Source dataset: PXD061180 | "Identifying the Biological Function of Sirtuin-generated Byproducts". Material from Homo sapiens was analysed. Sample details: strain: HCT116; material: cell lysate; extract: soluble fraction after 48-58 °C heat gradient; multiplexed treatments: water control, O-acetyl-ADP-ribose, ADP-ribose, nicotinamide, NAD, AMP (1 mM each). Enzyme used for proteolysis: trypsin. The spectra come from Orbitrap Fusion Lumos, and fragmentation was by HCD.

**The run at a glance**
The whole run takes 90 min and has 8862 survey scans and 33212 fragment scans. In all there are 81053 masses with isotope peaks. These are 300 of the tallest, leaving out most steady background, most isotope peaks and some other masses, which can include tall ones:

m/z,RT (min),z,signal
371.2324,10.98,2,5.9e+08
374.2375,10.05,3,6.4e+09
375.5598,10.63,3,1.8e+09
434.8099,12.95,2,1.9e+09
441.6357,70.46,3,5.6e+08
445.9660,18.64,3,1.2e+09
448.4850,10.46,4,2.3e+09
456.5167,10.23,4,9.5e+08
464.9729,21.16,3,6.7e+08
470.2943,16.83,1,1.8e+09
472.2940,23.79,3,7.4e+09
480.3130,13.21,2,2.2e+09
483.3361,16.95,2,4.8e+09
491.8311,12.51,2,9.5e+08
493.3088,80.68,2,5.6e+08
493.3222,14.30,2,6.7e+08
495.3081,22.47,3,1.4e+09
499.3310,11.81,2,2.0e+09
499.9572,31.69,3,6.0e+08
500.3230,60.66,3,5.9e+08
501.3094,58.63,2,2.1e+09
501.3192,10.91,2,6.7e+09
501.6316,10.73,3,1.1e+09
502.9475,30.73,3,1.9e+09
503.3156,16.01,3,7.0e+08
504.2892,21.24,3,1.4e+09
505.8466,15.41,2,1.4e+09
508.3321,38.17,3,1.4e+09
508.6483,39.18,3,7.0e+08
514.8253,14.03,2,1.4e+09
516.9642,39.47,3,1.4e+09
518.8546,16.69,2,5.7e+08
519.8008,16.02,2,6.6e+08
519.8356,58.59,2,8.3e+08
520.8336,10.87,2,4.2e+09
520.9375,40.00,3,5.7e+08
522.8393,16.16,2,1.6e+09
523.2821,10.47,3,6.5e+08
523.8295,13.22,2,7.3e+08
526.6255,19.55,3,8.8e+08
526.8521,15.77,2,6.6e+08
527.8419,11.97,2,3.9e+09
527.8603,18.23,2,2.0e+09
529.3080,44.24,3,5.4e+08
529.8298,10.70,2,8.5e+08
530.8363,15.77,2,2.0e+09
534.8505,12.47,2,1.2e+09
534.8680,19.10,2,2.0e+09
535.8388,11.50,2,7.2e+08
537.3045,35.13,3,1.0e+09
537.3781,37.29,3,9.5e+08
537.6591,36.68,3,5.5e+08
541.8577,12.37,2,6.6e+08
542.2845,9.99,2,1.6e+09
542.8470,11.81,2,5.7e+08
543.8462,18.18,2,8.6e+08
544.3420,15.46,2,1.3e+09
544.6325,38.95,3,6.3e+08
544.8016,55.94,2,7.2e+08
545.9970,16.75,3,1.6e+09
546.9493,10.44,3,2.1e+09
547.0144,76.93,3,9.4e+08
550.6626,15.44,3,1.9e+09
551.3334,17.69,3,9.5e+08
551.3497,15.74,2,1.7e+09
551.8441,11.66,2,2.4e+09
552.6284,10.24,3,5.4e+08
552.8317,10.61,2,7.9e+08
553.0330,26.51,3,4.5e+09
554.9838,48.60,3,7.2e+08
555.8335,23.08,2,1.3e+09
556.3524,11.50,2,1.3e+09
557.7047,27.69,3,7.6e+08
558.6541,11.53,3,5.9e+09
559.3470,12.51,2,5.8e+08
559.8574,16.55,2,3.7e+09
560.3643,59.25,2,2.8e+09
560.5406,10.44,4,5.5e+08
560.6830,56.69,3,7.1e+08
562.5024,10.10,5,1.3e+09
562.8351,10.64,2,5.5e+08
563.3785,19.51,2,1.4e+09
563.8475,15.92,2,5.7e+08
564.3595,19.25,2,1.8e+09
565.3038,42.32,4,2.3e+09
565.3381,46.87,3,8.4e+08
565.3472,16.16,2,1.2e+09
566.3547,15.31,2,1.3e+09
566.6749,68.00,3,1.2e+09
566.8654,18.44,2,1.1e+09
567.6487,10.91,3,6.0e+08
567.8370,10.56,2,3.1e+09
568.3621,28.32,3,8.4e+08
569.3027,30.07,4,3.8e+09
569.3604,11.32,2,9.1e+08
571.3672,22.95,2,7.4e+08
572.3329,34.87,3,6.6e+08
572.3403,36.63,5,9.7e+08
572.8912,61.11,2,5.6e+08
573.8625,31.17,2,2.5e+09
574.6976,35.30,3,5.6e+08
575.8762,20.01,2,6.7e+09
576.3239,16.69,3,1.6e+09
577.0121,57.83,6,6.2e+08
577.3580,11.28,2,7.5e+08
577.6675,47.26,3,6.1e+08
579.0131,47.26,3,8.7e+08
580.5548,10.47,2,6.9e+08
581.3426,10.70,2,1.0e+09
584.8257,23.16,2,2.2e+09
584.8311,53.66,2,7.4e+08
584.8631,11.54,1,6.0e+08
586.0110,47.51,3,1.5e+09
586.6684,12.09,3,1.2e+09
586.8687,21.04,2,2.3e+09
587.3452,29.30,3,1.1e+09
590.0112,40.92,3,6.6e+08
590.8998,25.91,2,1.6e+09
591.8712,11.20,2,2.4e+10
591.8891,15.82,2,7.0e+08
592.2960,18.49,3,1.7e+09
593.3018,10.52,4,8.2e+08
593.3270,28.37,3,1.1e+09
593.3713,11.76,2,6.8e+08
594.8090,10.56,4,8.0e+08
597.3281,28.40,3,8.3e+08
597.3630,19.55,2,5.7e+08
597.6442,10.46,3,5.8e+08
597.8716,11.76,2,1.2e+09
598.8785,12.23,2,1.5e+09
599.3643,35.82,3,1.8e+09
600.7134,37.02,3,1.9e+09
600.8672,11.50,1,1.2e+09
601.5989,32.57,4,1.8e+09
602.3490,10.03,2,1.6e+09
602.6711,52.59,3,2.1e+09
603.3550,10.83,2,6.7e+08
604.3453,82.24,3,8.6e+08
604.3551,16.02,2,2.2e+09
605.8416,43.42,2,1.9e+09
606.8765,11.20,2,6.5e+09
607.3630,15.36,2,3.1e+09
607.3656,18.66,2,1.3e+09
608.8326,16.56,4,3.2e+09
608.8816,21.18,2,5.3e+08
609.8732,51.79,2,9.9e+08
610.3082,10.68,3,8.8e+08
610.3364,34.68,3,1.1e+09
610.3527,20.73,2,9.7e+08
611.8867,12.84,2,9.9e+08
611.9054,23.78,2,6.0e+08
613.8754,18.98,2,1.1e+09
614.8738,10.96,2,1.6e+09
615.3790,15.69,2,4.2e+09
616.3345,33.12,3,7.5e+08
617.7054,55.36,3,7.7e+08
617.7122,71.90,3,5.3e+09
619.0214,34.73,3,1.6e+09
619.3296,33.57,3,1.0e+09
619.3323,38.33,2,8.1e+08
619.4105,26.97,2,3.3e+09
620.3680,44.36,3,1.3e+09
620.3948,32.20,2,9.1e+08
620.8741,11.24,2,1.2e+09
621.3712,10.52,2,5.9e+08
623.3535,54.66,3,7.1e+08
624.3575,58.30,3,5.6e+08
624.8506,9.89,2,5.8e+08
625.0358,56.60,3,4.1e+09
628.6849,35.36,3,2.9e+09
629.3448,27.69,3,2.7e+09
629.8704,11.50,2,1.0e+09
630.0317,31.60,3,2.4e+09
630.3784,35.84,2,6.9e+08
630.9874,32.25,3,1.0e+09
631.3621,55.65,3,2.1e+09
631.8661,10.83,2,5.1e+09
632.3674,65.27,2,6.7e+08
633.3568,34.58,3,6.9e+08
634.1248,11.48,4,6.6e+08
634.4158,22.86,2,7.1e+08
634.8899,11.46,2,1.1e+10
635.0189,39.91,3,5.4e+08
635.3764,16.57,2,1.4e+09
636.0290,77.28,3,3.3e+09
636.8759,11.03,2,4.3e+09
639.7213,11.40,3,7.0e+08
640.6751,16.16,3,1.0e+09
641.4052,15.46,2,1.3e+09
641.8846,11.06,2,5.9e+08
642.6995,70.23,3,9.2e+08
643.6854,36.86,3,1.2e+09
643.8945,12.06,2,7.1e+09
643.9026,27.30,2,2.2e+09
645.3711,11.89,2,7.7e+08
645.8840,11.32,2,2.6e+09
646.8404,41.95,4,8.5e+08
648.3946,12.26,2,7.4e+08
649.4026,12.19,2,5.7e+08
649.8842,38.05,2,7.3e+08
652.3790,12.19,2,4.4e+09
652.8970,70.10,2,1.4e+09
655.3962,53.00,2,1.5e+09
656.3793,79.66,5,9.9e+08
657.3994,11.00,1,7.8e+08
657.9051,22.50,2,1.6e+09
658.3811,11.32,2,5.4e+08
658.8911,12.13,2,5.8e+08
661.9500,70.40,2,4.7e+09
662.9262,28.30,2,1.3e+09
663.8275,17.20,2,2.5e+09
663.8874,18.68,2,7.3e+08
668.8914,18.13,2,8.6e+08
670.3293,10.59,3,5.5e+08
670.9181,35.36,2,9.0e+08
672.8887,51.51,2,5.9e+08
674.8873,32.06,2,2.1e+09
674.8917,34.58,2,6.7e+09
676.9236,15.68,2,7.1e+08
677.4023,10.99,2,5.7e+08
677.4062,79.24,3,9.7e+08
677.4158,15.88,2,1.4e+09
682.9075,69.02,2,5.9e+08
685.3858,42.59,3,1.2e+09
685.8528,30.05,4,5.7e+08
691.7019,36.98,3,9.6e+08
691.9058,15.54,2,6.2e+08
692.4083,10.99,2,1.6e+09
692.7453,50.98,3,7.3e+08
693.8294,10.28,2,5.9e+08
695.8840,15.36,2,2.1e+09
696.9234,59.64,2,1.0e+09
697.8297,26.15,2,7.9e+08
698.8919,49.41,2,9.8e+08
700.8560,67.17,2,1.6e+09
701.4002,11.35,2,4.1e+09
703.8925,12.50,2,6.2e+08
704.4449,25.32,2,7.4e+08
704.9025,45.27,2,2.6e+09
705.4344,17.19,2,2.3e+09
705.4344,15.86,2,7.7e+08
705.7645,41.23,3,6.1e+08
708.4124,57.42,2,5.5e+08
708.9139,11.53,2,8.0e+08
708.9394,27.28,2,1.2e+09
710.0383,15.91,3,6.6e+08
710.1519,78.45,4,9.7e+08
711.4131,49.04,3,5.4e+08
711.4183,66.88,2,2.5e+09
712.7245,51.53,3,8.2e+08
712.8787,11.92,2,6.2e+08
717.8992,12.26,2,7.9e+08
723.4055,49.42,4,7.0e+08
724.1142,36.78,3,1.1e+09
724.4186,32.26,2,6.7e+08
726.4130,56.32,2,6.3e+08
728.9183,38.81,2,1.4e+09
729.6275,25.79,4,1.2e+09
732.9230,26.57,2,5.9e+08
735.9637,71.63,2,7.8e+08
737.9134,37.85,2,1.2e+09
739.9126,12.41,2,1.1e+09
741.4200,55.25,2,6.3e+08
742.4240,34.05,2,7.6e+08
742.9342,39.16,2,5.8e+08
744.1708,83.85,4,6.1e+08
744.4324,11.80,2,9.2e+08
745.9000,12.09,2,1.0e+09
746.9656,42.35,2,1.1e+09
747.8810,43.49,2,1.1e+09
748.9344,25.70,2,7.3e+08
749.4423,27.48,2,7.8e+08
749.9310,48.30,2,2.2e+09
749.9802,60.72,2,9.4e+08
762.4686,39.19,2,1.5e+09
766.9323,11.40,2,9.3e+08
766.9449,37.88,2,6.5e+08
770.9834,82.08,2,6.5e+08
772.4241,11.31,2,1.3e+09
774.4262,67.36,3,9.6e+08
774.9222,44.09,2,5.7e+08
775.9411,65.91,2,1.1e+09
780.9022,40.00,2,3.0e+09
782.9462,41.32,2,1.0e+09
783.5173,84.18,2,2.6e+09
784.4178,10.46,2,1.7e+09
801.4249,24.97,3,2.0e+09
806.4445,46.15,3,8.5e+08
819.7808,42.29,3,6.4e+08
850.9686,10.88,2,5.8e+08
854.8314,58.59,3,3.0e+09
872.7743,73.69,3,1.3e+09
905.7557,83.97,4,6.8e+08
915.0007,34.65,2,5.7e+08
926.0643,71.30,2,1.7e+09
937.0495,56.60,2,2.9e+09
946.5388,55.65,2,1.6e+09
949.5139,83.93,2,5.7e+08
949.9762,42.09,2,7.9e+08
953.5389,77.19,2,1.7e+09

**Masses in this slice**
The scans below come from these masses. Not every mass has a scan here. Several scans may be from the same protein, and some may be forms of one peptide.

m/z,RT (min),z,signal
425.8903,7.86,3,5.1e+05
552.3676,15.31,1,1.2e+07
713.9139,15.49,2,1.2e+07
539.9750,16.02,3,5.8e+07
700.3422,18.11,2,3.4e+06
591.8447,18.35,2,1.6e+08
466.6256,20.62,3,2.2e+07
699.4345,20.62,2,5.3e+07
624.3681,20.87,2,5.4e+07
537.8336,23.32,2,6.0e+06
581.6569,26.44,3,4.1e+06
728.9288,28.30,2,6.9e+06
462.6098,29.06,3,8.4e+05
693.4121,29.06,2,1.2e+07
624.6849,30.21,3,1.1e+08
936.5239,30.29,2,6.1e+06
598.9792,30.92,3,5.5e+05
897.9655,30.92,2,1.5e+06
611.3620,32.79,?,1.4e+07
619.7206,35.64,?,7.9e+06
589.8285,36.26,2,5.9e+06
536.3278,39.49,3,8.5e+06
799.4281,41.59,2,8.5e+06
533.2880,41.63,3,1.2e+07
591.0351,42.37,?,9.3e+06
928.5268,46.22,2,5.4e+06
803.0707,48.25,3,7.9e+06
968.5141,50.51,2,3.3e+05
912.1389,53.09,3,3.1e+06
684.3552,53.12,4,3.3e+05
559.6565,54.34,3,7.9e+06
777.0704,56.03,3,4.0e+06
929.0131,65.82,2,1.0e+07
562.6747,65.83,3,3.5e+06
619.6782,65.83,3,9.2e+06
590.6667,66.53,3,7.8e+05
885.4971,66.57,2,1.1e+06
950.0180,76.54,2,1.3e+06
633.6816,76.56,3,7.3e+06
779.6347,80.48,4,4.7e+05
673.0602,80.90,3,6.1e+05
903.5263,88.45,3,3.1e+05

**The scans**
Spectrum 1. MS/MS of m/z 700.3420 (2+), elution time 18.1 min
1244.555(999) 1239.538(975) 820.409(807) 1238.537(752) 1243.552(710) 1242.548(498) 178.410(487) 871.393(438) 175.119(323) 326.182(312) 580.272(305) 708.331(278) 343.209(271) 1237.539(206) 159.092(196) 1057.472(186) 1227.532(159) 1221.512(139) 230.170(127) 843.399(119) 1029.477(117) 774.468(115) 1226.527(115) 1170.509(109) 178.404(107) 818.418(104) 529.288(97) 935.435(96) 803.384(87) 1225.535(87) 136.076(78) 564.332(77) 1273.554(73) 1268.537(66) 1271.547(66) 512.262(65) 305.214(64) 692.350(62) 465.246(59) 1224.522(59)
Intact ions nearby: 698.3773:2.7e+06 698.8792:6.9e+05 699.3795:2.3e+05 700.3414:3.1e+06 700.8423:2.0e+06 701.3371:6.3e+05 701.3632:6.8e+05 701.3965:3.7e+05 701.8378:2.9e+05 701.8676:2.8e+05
Annotated peaks:
y6	820.409
b4	871.393
y1	175.119
y3-17	326.182
b2	580.272
b3	708.331
y3	343.209
W immonium	159.092
b5	1057.472
a4	843.399
a5	1029.477
y4	529.288
y7	935.435
y6-17	803.384
Y immonium	136.076
y4-17	512.262
intact tag	305.214
y5	692.350
b1	465.246
Best hit: [+304.2071]-C[+57.0215]DQYWPAR
Match probability: 0.99
Lower-ranked matches: none close

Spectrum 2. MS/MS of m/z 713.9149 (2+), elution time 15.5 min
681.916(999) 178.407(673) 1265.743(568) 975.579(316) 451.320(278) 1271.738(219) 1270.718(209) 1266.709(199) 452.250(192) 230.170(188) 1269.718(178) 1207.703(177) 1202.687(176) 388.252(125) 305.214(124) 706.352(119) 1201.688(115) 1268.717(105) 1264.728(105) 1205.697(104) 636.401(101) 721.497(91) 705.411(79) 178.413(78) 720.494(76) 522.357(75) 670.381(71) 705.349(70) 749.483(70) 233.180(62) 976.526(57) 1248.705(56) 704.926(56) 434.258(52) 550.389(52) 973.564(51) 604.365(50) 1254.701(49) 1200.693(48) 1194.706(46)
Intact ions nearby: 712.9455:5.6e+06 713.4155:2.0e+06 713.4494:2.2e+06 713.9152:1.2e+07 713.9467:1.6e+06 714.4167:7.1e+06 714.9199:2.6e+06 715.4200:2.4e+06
Annotated peaks:
p-64^2	681.916
y6	975.579
y1	451.320
b1	452.250
intact tag	305.214
y3	636.401
y2	522.357
y4	749.483
Best hit: [+304.2071]-M[+15.9949]PEINAK[+304.2071]
Match probability: 0.99
Lower-ranked matches: none close

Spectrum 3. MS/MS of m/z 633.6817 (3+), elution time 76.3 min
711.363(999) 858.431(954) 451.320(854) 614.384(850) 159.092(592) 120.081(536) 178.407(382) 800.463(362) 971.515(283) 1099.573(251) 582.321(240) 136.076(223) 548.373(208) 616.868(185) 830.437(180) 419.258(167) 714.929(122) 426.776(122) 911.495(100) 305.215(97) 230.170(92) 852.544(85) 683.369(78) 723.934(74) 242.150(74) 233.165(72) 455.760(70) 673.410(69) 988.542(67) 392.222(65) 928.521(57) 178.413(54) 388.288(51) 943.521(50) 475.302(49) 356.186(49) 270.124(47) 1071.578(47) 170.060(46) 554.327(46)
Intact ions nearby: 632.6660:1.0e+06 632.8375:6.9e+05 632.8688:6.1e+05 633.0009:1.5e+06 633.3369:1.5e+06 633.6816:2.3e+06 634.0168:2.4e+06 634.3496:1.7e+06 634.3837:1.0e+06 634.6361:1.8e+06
Annotated peaks:
b3	711.363
b4	858.431
y1	451.320
y2	614.384
W immonium	159.092
F immonium	120.081
y3	800.463
b5	971.515
b6	1099.573
b2	582.321
Y immonium	136.076
a4	830.437
b1	419.258
y4-17	911.495
intact tag	305.215
a3	683.369
LQ internal	242.150
y3-17^2	392.222
y4	928.521
a5	943.521
a6	1071.578
a2	554.327
Best hit: [+304.2071]-NYEFLQWYK[+304.2071]
Match probability: 0.99
Lower-ranked matches: none close

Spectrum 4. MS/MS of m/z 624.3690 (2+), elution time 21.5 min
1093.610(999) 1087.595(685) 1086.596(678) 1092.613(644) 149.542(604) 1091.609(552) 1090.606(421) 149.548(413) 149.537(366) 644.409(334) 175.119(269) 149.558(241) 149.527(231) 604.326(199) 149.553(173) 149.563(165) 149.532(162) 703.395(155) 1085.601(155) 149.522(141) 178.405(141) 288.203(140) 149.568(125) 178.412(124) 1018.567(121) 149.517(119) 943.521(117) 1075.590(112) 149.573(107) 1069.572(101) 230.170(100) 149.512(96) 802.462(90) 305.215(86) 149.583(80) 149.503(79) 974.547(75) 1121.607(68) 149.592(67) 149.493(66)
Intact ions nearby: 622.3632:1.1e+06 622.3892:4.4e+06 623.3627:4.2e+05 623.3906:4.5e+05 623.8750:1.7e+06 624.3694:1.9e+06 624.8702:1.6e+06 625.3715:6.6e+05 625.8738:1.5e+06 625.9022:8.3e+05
Annotated peaks:
y6	644.409
y1	175.119
b3	604.326
b4	703.395
b5	802.462
intact tag	305.215
b7	974.547
Best hit: [+304.2071]-PSDVVTAVR
Match probability: 0.80
Lower-ranked matches: none close

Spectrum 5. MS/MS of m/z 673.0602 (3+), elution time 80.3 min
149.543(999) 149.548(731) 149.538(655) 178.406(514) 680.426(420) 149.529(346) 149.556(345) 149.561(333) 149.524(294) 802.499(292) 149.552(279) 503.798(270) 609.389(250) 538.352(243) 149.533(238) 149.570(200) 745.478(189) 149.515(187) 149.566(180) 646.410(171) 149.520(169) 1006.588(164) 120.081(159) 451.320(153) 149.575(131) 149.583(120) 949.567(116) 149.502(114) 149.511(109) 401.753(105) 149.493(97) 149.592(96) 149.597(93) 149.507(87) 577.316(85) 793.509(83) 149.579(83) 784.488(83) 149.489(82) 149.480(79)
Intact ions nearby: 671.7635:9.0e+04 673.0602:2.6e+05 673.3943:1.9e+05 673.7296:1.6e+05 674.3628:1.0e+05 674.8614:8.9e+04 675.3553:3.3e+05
Annotated peaks:
y4	680.426
b5	802.499
y3	609.389
y2	538.352
b4	745.478
b3	646.410
b7	1006.588
F immonium	120.081
y1	451.320
b6	949.567
y5	793.509
b5-18	784.488
Best hit: [+304.2071]-VLEVGFGM[+15.9949]AIAASK[+304.2071]
Match probability: 0.99
Lower-ranked matches: none close

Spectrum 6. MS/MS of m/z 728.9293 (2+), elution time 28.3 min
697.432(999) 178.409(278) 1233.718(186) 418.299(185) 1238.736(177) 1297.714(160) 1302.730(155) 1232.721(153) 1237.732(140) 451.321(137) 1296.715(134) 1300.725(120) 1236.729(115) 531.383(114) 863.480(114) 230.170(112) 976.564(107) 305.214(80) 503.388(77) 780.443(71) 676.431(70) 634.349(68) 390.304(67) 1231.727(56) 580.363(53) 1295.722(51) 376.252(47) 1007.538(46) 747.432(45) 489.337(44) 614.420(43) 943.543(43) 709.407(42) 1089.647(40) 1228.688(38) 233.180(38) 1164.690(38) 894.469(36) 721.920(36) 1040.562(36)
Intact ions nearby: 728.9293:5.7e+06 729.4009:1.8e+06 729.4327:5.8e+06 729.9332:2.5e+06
Annotated peaks: none made
Best hit: unknown

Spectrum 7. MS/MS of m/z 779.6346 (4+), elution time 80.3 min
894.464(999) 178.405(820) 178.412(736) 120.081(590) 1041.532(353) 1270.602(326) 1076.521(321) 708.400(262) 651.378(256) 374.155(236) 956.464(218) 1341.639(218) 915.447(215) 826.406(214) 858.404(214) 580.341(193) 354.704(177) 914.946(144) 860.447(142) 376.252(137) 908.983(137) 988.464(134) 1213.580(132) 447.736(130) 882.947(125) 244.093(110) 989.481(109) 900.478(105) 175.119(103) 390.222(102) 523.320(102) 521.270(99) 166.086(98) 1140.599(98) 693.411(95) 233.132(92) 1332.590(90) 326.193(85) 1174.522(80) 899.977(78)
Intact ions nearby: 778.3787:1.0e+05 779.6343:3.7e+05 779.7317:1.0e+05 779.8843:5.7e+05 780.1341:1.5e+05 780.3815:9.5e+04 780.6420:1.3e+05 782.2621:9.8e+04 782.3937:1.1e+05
Annotated peaks:
b7	894.464
F immonium	120.081
b8	1041.532
y12	1270.602
y10	1076.521
b5	708.400
b4	651.378
y19-64^2	956.464
y13	1341.639
y18^2 M+1	915.447
y17-64^2	826.406
y17^2	858.404
b3	580.341
y18^2	914.946
y8	860.447
b1	376.252
y19^2	988.464
y11	1213.580
y18-64^2	882.947
GAD internal	244.093
y9	989.481
y1	175.119
b2	523.320
b9	1140.599
Best hit: [+304.2071]-AFGAGADFVM[+15.9949]LGGM[+15.9949]LAGHSESGGELIER
Match probability: 0.99
Lower-ranked matches: none close

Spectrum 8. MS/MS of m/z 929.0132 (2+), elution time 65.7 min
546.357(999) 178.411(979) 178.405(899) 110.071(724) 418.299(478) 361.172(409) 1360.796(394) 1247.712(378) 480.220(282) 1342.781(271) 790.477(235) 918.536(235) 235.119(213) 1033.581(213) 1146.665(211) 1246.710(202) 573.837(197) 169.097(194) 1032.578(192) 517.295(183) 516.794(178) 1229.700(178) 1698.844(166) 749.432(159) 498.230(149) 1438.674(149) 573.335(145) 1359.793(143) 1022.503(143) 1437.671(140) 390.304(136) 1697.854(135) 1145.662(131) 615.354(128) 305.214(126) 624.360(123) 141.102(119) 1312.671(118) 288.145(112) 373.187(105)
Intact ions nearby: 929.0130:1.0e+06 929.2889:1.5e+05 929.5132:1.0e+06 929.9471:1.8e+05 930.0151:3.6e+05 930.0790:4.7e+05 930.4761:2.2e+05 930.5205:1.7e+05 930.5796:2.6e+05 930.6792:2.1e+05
Annotated peaks:
b2	546.357
H immonium	110.071
b1	418.299
y4	361.172
y5-18	480.220
b4	790.477
b5	918.536
HP internal	235.119
b6 M+1	1033.581
b8	1246.710
PA internal	169.097
b6	1032.578
y5	498.230
b9	1359.793
a1	390.304
b7	1145.662
intact tag	305.214
PA-28 internal	141.102
QPF internal	373.187
Best hit: [+304.2071]-IQPFQNLTLHPASS
Match probability: 0.99
Lower-ranked matches: none close

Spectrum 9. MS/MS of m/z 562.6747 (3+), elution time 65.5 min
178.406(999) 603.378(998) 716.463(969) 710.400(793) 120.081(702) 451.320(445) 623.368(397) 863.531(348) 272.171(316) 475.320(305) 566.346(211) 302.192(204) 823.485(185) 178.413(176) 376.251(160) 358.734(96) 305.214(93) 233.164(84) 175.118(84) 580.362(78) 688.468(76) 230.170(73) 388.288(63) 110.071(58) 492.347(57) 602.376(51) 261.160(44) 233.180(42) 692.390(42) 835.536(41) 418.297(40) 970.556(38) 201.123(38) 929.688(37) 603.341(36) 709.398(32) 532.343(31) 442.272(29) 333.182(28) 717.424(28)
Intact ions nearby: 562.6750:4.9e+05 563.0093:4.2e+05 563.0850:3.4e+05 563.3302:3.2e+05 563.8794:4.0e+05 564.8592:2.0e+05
Annotated peaks:
b3	603.378
b4	716.463
y4	710.400
F immonium	120.081
y1	451.320
y3	623.368
b5	863.531
b2	475.320
y2	566.346
y5	823.485
b1	376.251
intact tag	305.214
LF-28 internal	233.164
a4	688.468
LF internal	261.160
y4-18	692.390
a5	835.536
y6	970.556
IS internal	201.123
Best hit: [+304.2071]-AVQLFISGDK[+304.2071]
Match probability: 0.99
Lower-ranked matches: none close

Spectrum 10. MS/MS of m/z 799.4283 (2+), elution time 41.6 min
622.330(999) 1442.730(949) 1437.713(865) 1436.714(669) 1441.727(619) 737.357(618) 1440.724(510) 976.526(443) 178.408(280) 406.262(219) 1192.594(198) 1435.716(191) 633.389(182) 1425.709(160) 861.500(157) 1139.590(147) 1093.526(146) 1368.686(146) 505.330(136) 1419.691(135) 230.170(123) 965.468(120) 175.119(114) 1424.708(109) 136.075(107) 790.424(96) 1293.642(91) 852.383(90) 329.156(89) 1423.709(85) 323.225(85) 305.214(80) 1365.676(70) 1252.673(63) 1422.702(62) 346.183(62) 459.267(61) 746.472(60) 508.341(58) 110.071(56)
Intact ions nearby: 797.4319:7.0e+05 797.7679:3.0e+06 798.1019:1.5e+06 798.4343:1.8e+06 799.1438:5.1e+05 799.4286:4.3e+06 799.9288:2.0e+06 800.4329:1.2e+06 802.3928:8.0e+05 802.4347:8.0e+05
Annotated peaks:
y5	622.330
y6	737.357
b6	976.526
b1	406.262
y10	1192.594
b3	633.389
b5	861.500
b7	1139.590
y9	1093.526
b2	505.330
y8	965.468
y1	175.119
Y immonium	136.075
p-18^2	790.424
y7	852.383
y3-17	329.156
intact tag	305.214
b8	1252.673
y3	346.183
y4	459.267
b4	746.472
Best hit: [+304.2071]-TVQLDDYLNGR
Match probability: 0.99
Lower-ranked matches: none close

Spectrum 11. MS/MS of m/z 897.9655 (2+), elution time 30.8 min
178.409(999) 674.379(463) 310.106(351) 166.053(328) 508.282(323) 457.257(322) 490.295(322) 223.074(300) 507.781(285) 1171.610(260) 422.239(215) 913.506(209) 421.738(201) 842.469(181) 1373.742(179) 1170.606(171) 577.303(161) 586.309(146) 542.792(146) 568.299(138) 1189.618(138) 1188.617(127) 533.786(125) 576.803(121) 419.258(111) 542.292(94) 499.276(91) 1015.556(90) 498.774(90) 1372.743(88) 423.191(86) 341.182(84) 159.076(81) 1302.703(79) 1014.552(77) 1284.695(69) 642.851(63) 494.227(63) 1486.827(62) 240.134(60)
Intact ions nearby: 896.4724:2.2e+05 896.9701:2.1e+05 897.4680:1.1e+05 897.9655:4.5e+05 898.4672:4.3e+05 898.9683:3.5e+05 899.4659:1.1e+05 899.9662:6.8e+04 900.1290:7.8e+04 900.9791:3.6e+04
Annotated peaks:
b4	674.379
y3	310.106
y1	166.053
b2	490.295
y2	223.074
b7	913.506
b6	842.469
b10-18	1170.606
b10 M+1	1189.618
b10	1188.617
b1	419.258
b8 M+1	1015.556
b12	1372.743
y4	423.191
PAAT internal	341.182
y2-64	159.076
b8	1014.552
y5	494.227
PAA internal	240.134
Best hit: [+304.2071]-NAPSPAATSSIAISGM[+15.9949]
Match probability: 0.99
Lower-ranked matches: none close

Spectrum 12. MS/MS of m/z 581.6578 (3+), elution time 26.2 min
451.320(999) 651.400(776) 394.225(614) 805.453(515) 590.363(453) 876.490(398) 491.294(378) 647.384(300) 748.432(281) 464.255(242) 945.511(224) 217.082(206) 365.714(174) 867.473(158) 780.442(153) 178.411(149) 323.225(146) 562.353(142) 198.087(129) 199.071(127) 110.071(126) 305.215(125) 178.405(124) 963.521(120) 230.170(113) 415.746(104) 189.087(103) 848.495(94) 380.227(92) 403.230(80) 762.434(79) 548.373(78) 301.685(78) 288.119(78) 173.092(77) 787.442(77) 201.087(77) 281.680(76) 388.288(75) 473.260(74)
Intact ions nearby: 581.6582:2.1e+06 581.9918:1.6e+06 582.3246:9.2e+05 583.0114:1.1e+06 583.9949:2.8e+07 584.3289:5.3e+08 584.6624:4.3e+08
Annotated peaks:
y1	451.320
y3	651.400
b5	805.453
b2	590.363
b6	876.490
b1	491.294
b3	647.384
b4	748.432
b7-18	945.511
SE internal	217.082
y5	867.473
y4	780.442
y2-18	562.353
SE-18 internal	199.071
intact tag	305.215
b7	963.521
SE-28 internal	189.087
a6	848.495
y4-18	762.434
ASE internal	288.119
EA-28 internal	173.092
b5-18	787.442
EA internal	201.087
y2-18^2	281.680
Best hit: [+304.2071]-WVGTGASEAEK[+304.2071]
Match probability: 0.99
Lower-ranked matches: none close

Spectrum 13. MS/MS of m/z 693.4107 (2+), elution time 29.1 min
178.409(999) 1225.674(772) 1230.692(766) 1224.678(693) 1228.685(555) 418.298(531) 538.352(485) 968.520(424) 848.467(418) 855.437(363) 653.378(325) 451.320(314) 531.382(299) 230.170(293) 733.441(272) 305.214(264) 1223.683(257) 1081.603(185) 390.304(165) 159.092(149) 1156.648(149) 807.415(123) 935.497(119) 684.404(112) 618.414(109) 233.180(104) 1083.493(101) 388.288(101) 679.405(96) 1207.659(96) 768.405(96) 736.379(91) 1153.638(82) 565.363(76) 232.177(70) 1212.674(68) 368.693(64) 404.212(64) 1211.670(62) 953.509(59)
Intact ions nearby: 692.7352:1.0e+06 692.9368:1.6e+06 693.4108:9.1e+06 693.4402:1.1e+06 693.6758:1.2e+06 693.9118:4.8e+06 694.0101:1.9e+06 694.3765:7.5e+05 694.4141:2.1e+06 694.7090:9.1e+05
Annotated peaks:
b1	418.298
y2	538.352
y6	968.520
b5	848.467
y5	855.437
y3	653.378
y1	451.320
b2	531.382
b4	733.441
intact tag	305.214
a1	390.304
b6	935.497
p-18^2	684.404
b3	618.414
y4	768.405
Best hit: [+304.2071]-LLSDDSK[+304.2071]
Match probability: 0.99
Lower-ranked matches: none close

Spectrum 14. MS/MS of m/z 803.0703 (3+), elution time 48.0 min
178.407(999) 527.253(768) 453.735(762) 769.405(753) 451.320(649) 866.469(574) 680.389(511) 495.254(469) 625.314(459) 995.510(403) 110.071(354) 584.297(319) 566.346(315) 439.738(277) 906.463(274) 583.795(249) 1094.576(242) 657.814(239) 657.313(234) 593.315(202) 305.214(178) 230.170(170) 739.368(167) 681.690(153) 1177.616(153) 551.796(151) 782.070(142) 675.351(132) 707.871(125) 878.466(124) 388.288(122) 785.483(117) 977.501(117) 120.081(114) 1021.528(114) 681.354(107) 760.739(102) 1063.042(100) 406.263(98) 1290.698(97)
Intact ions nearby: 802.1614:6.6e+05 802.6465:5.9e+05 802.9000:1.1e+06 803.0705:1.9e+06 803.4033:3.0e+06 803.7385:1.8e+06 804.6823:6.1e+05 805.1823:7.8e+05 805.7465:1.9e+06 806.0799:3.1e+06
Annotated peaks:
b6^2	527.253
b5^2	453.735
b4	769.405
y1	451.320
y4	866.469
y3	680.389
y5	995.510
H immonium	110.071
b7^2 M+1	584.297
y2	566.346
b5	906.463
b7^2	583.795
y6	1094.576
b8^2 M+1	657.814
b8^2	657.313
intact tag	305.214
y7-64	1177.616
a5	878.466
y5-18	977.501
F immonium	120.081
b1	406.263
y8-64	1290.698
Best hit: [+304.2071]-TFTDHM[+15.9949]LM[+15.9949]VEWNDK[+304.2071]
Match probability: 0.99
Lower-ranked matches: none close

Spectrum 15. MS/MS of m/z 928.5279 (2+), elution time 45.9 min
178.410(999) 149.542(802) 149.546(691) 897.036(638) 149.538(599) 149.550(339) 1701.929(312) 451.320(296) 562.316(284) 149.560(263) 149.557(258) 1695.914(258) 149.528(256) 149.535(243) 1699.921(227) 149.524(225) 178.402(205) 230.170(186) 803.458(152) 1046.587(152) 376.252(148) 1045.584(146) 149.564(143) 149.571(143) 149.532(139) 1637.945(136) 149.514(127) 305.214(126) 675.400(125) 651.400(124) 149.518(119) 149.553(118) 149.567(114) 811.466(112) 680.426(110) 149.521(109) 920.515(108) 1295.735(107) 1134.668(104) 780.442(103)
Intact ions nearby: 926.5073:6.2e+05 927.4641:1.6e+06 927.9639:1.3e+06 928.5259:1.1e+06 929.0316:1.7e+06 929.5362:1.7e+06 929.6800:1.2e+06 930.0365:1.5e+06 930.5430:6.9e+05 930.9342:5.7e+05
Annotated peaks:
y1	451.320
b3	562.316
b5	803.458
b7 M+1	1046.587
b1	376.252
b7	1045.584
intact tag	305.214
b4	675.400
y4	811.466
y3	680.426
Best hit: [+304.2071]-AADLQLEMTQK[+304.2071]
Match probability: 0.90
Lower-ranked matches: none close

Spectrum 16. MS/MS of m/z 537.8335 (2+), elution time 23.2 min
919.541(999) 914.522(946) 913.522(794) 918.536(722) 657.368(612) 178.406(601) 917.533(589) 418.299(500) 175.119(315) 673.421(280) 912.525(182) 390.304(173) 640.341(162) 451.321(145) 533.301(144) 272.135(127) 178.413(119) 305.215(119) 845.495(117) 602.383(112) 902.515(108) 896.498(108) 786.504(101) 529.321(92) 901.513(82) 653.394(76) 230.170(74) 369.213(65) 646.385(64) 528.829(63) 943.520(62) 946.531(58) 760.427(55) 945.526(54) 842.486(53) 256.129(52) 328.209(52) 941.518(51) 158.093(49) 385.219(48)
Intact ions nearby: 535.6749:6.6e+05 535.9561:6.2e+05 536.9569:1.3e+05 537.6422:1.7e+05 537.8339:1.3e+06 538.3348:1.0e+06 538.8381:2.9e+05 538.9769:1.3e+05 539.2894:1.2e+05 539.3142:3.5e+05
Annotated peaks:
y6	657.368
b1	418.299
y1	175.119
b4	673.421
a1	390.304
y6-17	640.341
y2-17	272.135
intact tag	305.215
b3	602.383
b5	786.504
p-17^2	529.321
PSAL internal	369.213
p-18^2	528.829
PSA internal	256.129
y1-17	158.093
y3-17	385.219
Best hit: [+304.2071]-LPSALNR
Match probability: 0.99
Lower-ranked matches: none close

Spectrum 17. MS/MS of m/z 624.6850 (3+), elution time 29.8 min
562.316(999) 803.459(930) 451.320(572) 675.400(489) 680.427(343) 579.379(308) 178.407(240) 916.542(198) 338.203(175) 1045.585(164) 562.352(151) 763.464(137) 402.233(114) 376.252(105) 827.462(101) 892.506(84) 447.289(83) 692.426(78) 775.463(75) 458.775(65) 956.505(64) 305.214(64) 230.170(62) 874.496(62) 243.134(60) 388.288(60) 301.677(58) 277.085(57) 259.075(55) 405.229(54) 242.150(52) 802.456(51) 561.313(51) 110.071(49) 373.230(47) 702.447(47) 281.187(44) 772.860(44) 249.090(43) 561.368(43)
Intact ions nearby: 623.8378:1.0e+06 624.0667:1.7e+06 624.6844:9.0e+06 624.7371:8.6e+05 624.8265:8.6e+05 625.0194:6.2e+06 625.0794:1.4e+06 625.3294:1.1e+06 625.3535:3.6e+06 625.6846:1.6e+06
Relative to scan 15, this peptide measures about 15.99 Da heavier. The peaks in common include scan 15's b1, b3, b4, b5, b7, y1 and y3. Moved by the same mass: scan 15's y4 to 827.462.
Annotated peaks:
b3	562.316
b5	803.459
y1	451.320
b4	675.400
y3	680.427
y2	579.379
b6	916.542
b7	1045.585
y2-17	562.352
y4-64	763.464
b1	376.252
y4	827.462
y5-64	892.506
b2	447.289
a5	775.463
y5	956.505
intact tag	305.214
LE internal	243.134
EM[+15.9949] internal	277.085
EM[+15.9949]-18 internal	259.075
y4-18^2	405.229
LQ internal	242.150
M[+15.9949]T internal	249.090
y2-18	561.368
Best hit: [+304.2071]-AADLQLEM[+15.9949]TQK[+304.2071]
Match probability: 0.99
Lower-ranked matches: none close

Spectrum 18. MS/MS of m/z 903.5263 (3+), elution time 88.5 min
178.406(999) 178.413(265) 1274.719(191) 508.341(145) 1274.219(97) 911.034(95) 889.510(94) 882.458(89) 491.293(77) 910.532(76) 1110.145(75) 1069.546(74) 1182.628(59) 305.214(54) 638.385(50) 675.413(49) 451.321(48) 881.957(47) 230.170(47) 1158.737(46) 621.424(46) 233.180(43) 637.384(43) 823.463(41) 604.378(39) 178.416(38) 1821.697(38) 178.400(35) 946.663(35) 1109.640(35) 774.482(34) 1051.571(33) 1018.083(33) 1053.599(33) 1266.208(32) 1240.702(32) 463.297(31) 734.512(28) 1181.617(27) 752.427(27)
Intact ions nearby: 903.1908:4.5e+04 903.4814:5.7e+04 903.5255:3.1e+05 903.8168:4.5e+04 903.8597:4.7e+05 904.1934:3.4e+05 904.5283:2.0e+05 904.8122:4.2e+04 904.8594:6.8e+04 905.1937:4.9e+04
Annotated peaks:
y2	508.341
y13^2 M+1	911.034
b5	889.510
b12^2 M+1	882.458
b1	491.293
y13^2	910.532
y17^2 M+1	1110.145
intact tag	305.214
b3	675.413
y1	451.321
b12^2	881.957
y8	1158.737
y3	621.424
b2	604.378
y6	946.663
y17^2	1109.640
b4	774.482
a1	463.297
y4	734.512
b7	1181.617
Best hit: [+304.2071]-WLAVDYENVRPDIVLLGK[+304.2071]
Match probability: 0.99
Lower-ranked matches: none close

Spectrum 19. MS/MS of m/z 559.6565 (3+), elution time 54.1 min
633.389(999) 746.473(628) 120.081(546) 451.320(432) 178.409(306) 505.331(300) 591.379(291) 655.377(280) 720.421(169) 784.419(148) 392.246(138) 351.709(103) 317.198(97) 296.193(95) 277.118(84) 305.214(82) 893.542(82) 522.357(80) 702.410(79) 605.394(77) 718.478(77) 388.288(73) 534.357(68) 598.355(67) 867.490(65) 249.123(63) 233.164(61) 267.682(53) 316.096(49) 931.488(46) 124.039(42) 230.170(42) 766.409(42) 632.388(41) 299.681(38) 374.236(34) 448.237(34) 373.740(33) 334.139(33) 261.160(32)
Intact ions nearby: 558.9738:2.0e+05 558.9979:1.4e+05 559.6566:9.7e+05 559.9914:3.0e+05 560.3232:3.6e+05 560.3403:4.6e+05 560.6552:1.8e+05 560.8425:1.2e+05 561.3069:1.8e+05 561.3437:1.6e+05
Annotated peaks:
b3	633.389
b4	746.473
F immonium	120.081
y1	451.320
b2	505.331
y3-64	591.379
y3	655.377
y4-64	720.421
y4	784.419
b1	392.246
FE internal	277.118
intact tag	305.214
b5	893.542
a3	605.394
a4	718.478
y2-64	534.357
y2	598.355
y5-64	867.490
FE-28 internal	249.123
LF-28 internal	233.164
y2-64^2	267.682
y5	931.488
y4-18	766.409
y2^2	299.681
FEG internal	334.139
LF internal	261.160
Best hit: [+304.2071]-SLQLFEGM[+15.9949]K[+304.2071]
Match probability: 0.99
Lower-ranked matches: none close

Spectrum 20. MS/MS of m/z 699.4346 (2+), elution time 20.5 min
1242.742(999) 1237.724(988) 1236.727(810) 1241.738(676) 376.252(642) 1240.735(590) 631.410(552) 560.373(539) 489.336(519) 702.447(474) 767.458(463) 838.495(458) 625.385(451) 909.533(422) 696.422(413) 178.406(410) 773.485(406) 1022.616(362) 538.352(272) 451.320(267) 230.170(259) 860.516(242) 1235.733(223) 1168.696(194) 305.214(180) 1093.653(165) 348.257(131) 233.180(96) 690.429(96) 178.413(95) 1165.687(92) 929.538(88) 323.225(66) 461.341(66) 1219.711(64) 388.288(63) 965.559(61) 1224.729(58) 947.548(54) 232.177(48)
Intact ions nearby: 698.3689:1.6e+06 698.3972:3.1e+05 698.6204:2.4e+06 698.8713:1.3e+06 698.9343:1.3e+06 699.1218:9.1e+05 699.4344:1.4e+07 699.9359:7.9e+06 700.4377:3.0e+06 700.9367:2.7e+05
Annotated peaks:
b1	376.252
b4	631.410
b3	560.373
b2	489.336
b5	702.447
y5	767.458
y6	838.495
y3	625.385
y7	909.533
y4	696.422
b6	773.485
y8	1022.616
y2	538.352
y1	451.320
b7	860.516
intact tag	305.214
a1	348.257
p-18^2	690.429
b8-18	929.538
a2	461.341
b8	947.548
Best hit: [+304.2071]-ALAAAASSK[+304.2071]
Match probability: 0.99
Lower-ranked matches: none close

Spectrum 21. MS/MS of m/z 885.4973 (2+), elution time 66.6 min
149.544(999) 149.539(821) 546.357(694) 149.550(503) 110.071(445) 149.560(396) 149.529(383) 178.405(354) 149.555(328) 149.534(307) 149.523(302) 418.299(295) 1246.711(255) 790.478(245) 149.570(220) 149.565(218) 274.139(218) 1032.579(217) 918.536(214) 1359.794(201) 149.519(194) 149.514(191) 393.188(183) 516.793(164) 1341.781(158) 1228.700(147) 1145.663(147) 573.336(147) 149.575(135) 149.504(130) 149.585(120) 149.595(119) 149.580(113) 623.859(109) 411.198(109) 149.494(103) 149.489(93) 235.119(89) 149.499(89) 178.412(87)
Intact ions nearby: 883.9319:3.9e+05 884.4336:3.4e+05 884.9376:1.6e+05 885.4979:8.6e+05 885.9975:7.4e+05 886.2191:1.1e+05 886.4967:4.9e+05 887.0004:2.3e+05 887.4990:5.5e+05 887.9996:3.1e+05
Compared with scan 8, this peptide measures about 87.03 Da lighter. Shared peaks include that scan's b1, b2, b4, b5, b6, b7, b8 and b9. Shifted by that mass: that scan's y4 to 274.139 (y3 here), y5 to 411.198 (y4 here).
Annotated peaks:
b2	546.357
H immonium	110.071
b1	418.299
b8	1246.711
b4	790.478
y3	274.139
b6	1032.579
b5	918.536
b9	1359.794
y4-18	393.188
b9-18	1341.781
b8-18	1228.700
b7	1145.663
y4	411.198
Best hit: [+304.2071]-IQPFQNLTLHPAS
Match probability: 0.99
Lower-ranked matches: none close

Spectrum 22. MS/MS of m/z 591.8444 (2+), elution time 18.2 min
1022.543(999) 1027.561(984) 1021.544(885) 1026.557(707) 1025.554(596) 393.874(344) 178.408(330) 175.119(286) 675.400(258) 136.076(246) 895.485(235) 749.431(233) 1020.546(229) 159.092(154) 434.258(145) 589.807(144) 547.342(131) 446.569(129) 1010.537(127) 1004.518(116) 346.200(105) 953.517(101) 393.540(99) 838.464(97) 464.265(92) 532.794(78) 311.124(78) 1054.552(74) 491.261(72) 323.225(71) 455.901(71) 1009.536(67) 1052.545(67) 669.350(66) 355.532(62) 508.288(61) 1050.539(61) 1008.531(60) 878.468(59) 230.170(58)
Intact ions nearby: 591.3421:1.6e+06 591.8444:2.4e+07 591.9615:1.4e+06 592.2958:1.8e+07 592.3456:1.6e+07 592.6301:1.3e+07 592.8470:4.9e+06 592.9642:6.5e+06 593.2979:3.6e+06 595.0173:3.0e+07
Annotated peaks:
y1	175.119
b3	675.400
Y immonium	136.076
b5	895.485
y6	749.431
b1	434.258
b2	547.342
b4	838.464
y4-17	491.261
y4	508.288
Best hit: [+304.2071]-EIQYGIR
Match probability: 0.99
Lower-ranked matches: none close

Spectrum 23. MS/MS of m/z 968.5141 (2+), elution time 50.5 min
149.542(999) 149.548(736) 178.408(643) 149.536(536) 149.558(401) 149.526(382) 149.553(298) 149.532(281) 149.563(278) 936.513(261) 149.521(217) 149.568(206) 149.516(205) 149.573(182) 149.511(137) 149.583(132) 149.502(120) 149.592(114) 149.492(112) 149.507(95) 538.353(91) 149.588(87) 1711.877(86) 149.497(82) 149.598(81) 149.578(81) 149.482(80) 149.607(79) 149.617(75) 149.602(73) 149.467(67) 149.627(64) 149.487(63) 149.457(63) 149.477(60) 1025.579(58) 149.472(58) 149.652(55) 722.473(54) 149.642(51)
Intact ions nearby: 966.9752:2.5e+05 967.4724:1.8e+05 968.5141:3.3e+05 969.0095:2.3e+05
Annotated peaks:
p-64^2	936.513
y2	538.353
y7	1025.579
y4	722.473
Best hit: [+304.2071]-M[+15.9949]C[+57.0215]LWSTDAISK[+304.2071]
Match probability: 0.90
Lower-ranked matches: none close

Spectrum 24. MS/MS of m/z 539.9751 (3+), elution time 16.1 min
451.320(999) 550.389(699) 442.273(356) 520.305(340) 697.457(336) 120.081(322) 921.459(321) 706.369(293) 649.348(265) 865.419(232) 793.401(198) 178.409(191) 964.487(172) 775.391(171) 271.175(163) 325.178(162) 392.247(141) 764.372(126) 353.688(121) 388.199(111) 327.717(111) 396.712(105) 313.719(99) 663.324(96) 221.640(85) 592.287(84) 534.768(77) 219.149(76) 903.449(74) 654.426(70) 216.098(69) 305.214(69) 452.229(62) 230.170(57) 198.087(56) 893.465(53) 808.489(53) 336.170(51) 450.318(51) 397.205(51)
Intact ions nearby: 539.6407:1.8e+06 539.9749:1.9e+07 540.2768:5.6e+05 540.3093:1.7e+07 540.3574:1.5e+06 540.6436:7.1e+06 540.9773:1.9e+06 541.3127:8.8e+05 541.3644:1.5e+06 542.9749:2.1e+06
Annotated peaks:
y1	451.320
y2	550.389
b2	520.305
y3	697.457
F immonium	120.081
b6	921.459
b4	706.369
b3	649.348
b5	793.401
b5-18	775.391
b1	392.247
b6-18	903.449
SQ internal	216.098
intact tag	305.214
SQ-18 internal	198.087
a6	893.465
y4-17	808.489
Best hit: [+304.2071]-SQEGSQFVK[+304.2071]
Match probability: 0.99
Lower-ranked matches: none close

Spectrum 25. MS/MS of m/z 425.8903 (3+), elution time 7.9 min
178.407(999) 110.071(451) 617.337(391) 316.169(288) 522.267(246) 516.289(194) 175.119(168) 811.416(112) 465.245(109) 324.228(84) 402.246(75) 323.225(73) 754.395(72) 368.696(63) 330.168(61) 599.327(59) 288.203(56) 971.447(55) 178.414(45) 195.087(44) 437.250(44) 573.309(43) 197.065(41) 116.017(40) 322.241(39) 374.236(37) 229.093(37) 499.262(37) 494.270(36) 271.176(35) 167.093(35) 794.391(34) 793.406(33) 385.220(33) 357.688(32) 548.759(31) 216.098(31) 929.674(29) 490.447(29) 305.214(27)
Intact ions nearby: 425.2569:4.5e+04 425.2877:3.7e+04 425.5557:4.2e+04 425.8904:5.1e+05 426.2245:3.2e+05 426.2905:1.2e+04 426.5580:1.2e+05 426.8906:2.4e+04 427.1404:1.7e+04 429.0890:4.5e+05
Annotated peaks:
H immonium	110.071
y5	617.337
b2	522.267
y4	516.289
y1	175.119
y7	811.416
b1	465.245
y3	402.246
y6	754.395
y6-18^2	368.696
b3^2	330.168
y5-18	599.327
y2	288.203
GH internal	195.087
a1	437.250
NN internal	229.093
y4-17	499.262
a2	494.270
y2-17	271.176
GH-28 internal	167.093
y7-17	794.391
y7-18	793.406
y3-17	385.220
TN internal	216.098
intact tag	305.214
Best hit: [+304.2071]-C[+57.0215]GHTNNLR
Match probability: 0.99
Lower-ranked matches: none close

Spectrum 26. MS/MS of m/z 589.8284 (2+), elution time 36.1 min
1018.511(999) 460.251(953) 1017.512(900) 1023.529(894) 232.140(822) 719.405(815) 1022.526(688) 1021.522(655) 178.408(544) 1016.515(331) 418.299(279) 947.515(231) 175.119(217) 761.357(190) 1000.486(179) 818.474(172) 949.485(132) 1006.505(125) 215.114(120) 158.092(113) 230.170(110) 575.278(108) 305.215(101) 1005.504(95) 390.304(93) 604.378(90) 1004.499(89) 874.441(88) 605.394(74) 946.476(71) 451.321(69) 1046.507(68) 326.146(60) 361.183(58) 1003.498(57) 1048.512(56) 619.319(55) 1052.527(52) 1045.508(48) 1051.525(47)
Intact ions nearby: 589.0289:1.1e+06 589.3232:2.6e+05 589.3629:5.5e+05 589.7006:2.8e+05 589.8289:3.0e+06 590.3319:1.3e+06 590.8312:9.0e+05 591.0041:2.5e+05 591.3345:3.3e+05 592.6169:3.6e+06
Annotated peaks:
y4	460.251
y2	232.140
b3	719.405
b1	418.299
b5	947.515
y1	175.119
y6	761.357
b4	818.474
y2-17	215.114
y1-17	158.092
y5	575.278
intact tag	305.215
a1	390.304
b2	604.378
y3	361.183
Best hit: [+304.2071]-LWDVEGR
Match probability: 0.99
Lower-ranked matches: none close

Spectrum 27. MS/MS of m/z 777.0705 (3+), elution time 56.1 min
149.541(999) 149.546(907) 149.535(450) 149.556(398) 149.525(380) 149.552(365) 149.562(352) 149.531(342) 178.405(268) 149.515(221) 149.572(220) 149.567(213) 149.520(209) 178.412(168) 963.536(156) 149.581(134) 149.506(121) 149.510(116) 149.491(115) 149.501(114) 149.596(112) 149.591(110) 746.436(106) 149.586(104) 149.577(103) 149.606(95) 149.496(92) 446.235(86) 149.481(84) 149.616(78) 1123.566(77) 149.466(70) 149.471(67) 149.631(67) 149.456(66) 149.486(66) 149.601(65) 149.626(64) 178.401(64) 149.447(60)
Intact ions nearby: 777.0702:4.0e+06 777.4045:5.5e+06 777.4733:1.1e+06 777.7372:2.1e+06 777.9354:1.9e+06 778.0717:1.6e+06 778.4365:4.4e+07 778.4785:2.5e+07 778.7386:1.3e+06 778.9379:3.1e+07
Annotated peaks:
y9	963.536
b5	746.436
y4	446.235
y10	1123.566
Best hit: [+304.2071]-LGDVGM[+15.9949]AELC[+57.0215]PGLLHPSSR
Match probability: 0.60
Lower-ranked matches: none close

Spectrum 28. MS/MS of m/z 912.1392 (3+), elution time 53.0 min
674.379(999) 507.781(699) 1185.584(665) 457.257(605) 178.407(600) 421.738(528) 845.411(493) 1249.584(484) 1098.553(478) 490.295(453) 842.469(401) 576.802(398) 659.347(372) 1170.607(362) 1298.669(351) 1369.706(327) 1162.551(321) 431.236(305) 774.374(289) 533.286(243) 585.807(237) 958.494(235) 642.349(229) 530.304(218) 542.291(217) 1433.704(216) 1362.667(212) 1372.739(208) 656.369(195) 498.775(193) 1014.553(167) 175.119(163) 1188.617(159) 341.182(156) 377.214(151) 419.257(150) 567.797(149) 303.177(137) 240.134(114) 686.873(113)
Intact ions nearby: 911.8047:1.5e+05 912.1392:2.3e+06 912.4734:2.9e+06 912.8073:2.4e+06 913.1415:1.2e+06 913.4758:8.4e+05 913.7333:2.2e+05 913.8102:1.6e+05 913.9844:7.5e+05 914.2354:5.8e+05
Relative to scan 11, the neutral mass is about 939.48 Da heavier. The peaks in common include scan 11's b1, b2, b4, b6, b8, b10 and b12. Moved by the same mass: that scan's y2 to 1162.551 (y10 here), y3 to 1249.584 (y11 here), y4 to 1362.667 (y12 here), y5 to 1433.704 (y13 here).
Annotated peaks:
b4	674.379
y11-64	1185.584
y7	845.411
y11	1249.584
y10-64	1098.553
b2	490.295
b6	842.469
y5	659.347
b10-18	1170.607
y12-64	1298.669
y13-64	1369.706
y10	1162.551
y3	431.236
y6	774.374
y8	958.494
y4	530.304
y13	1433.704
y12	1362.667
b12	1372.739
b4-18	656.369
b8	1014.553
y1	175.119
b10	1188.617
PAAT internal	341.182
b1	419.257
y2	303.177
PAA internal	240.134
Best hit: [+304.2071]-NAPSPAATSSIAISGM[+15.9949]IADEVQQR
Match probability: 0.99
Lower-ranked matches: none close

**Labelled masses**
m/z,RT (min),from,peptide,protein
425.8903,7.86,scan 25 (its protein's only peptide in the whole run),[+304.2071]-C[+57.0215]GHTNNLR,UBA52 (rests on one peptide)
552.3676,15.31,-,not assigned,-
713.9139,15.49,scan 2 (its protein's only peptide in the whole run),[+304.2071]-M[+15.9949]PEINAK[+304.2071],HERPUD1 (rests on one peptide)
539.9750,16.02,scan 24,[+304.2071]-SQEGSQFVK[+304.2071],ETF1
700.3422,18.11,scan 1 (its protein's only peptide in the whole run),[+304.2071]-C[+57.0215]DQYWPAR,PTPRF (rests on one peptide)
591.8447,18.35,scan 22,[+304.2071]-EIQYGIR,BCAT2
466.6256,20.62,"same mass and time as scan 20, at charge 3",[+304.2071]-ALAAAASSK[+304.2071],GAMT
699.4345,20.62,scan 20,[+304.2071]-ALAAAASSK[+304.2071],GAMT
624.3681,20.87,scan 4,[+304.2071]-PSDVVTAVR (uncertain),"OAT, if the peptide is right"
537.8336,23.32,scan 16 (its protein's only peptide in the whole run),[+304.2071]-LPSALNR,CRTC2 (rests on one peptide)
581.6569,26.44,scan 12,[+304.2071]-WVGTGASEAEK[+304.2071],GSN
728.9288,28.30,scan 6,not assigned,-
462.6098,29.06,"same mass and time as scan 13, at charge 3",[+304.2071]-LLSDDSK[+304.2071],ETF1
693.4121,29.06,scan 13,[+304.2071]-LLSDDSK[+304.2071],ETF1
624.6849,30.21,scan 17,[+304.2071]-AADLQLEM[+15.9949]TQK[+304.2071],BCAT2
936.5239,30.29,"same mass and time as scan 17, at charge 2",[+304.2071]-AADLQLEM[+15.9949]TQK[+304.2071],BCAT2
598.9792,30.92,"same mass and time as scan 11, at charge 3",[+304.2071]-NAPSPAATSSIAISGM[+15.9949],L2HGDH
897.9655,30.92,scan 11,[+304.2071]-NAPSPAATSSIAISGM[+15.9949],L2HGDH
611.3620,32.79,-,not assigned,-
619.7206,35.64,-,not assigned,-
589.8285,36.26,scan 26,[+304.2071]-LWDVEGR,OAT
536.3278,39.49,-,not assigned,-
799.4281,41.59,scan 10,[+304.2071]-TVQLDDYLNGR,GSN
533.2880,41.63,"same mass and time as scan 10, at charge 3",[+304.2071]-TVQLDDYLNGR,GSN
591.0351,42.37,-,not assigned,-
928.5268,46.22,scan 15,[+304.2071]-AADLQLEMTQK[+304.2071],BCAT2
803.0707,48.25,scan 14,[+304.2071]-TFTDHM[+15.9949]LM[+15.9949]VEWNDK[+304.2071],BCAT2
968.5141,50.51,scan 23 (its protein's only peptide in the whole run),[+304.2071]-M[+15.9949]C[+57.0215]LWSTDAISK[+304.2071],CDC37L1 (rests on one peptide)
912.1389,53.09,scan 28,[+304.2071]-NAPSPAATSSIAISGM[+15.9949]IADEVQQR,L2HGDH
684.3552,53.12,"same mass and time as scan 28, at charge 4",[+304.2071]-NAPSPAATSSIAISGM[+15.9949]IADEVQQR,L2HGDH
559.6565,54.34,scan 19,[+304.2071]-SLQLFEGM[+15.9949]K[+304.2071],BCAT2
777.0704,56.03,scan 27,[+304.2071]-LGDVGM[+15.9949]AELC[+57.0215]PGLLHPSSR (uncertain),"RNH1, if the peptide is right"
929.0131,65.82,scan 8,[+304.2071]-IQPFQNLTLHPASS,BCAT2
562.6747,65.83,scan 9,[+304.2071]-AVQLFISGDK[+304.2071],ETF1
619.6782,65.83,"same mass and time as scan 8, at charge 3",[+304.2071]-IQPFQNLTLHPASS,BCAT2
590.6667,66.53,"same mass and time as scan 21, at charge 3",[+304.2071]-IQPFQNLTLHPAS,BCAT2
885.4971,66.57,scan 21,[+304.2071]-IQPFQNLTLHPAS,BCAT2
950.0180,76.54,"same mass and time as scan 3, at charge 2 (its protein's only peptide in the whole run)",[+304.2071]-NYEFLQWYK[+304.2071],GFM2 (rests on one peptide)
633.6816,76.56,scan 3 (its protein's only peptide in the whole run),[+304.2071]-NYEFLQWYK[+304.2071],GFM2 (rests on one peptide)
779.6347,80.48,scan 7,[+304.2071]-AFGAGADFVM[+15.9949]LGGM[+15.9949]LAGHSESGGELIER,GMPR2
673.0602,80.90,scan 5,[+304.2071]-VLEVGFGM[+15.9949]AIAASK[+304.2071],GAMT
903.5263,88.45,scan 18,[+304.2071]-WLAVDYENVRPDIVLLGK[+304.2071],OAT

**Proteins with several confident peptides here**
- Scans 5 and 20: 2 peptides of Guanidinoacetate N-methyltransferase (GAMT, Q14353). These scans cover residues 52-60 and 64-77 of its 236 residues.
- Scans 8, 14, 15, 17, 19, 21 and 22: 6 peptides of Branched-chain-amino-acid aminotransferase, mitochondrial (BCAT2, O15382). These scans cover residues 34-44, 60-73, 80-93, 98-106 and 378-384 of its 392 residues.
- Scans 9, 13 and 24: 3 peptides of Eukaryotic peptide chain release factor subunit 1 (ETF1, P62495). These scans cover residues 139-145, 209-218 and 396-404 of its 437 residues.
- Scans 10 and 12: 2 peptides of Gelsolin (GSN, P06396). These scans cover residues 132-142 and 605-615 of its 782 residues.
- Scans 11 and 28: 2 peptides of L-2-hydroxyglutarate dehydrogenase, mitochondrial (L2HGDH, Q9H9P8). These scans cover residues 437-460 of its 463 residues.
- Scans 18 and 26: 2 peptides of Ornithine aminotransferase, mitochondrial (OAT, P04181). These scans cover residues 70-76 and 275-292 of its 439 residues. Scan 4 may belong here too.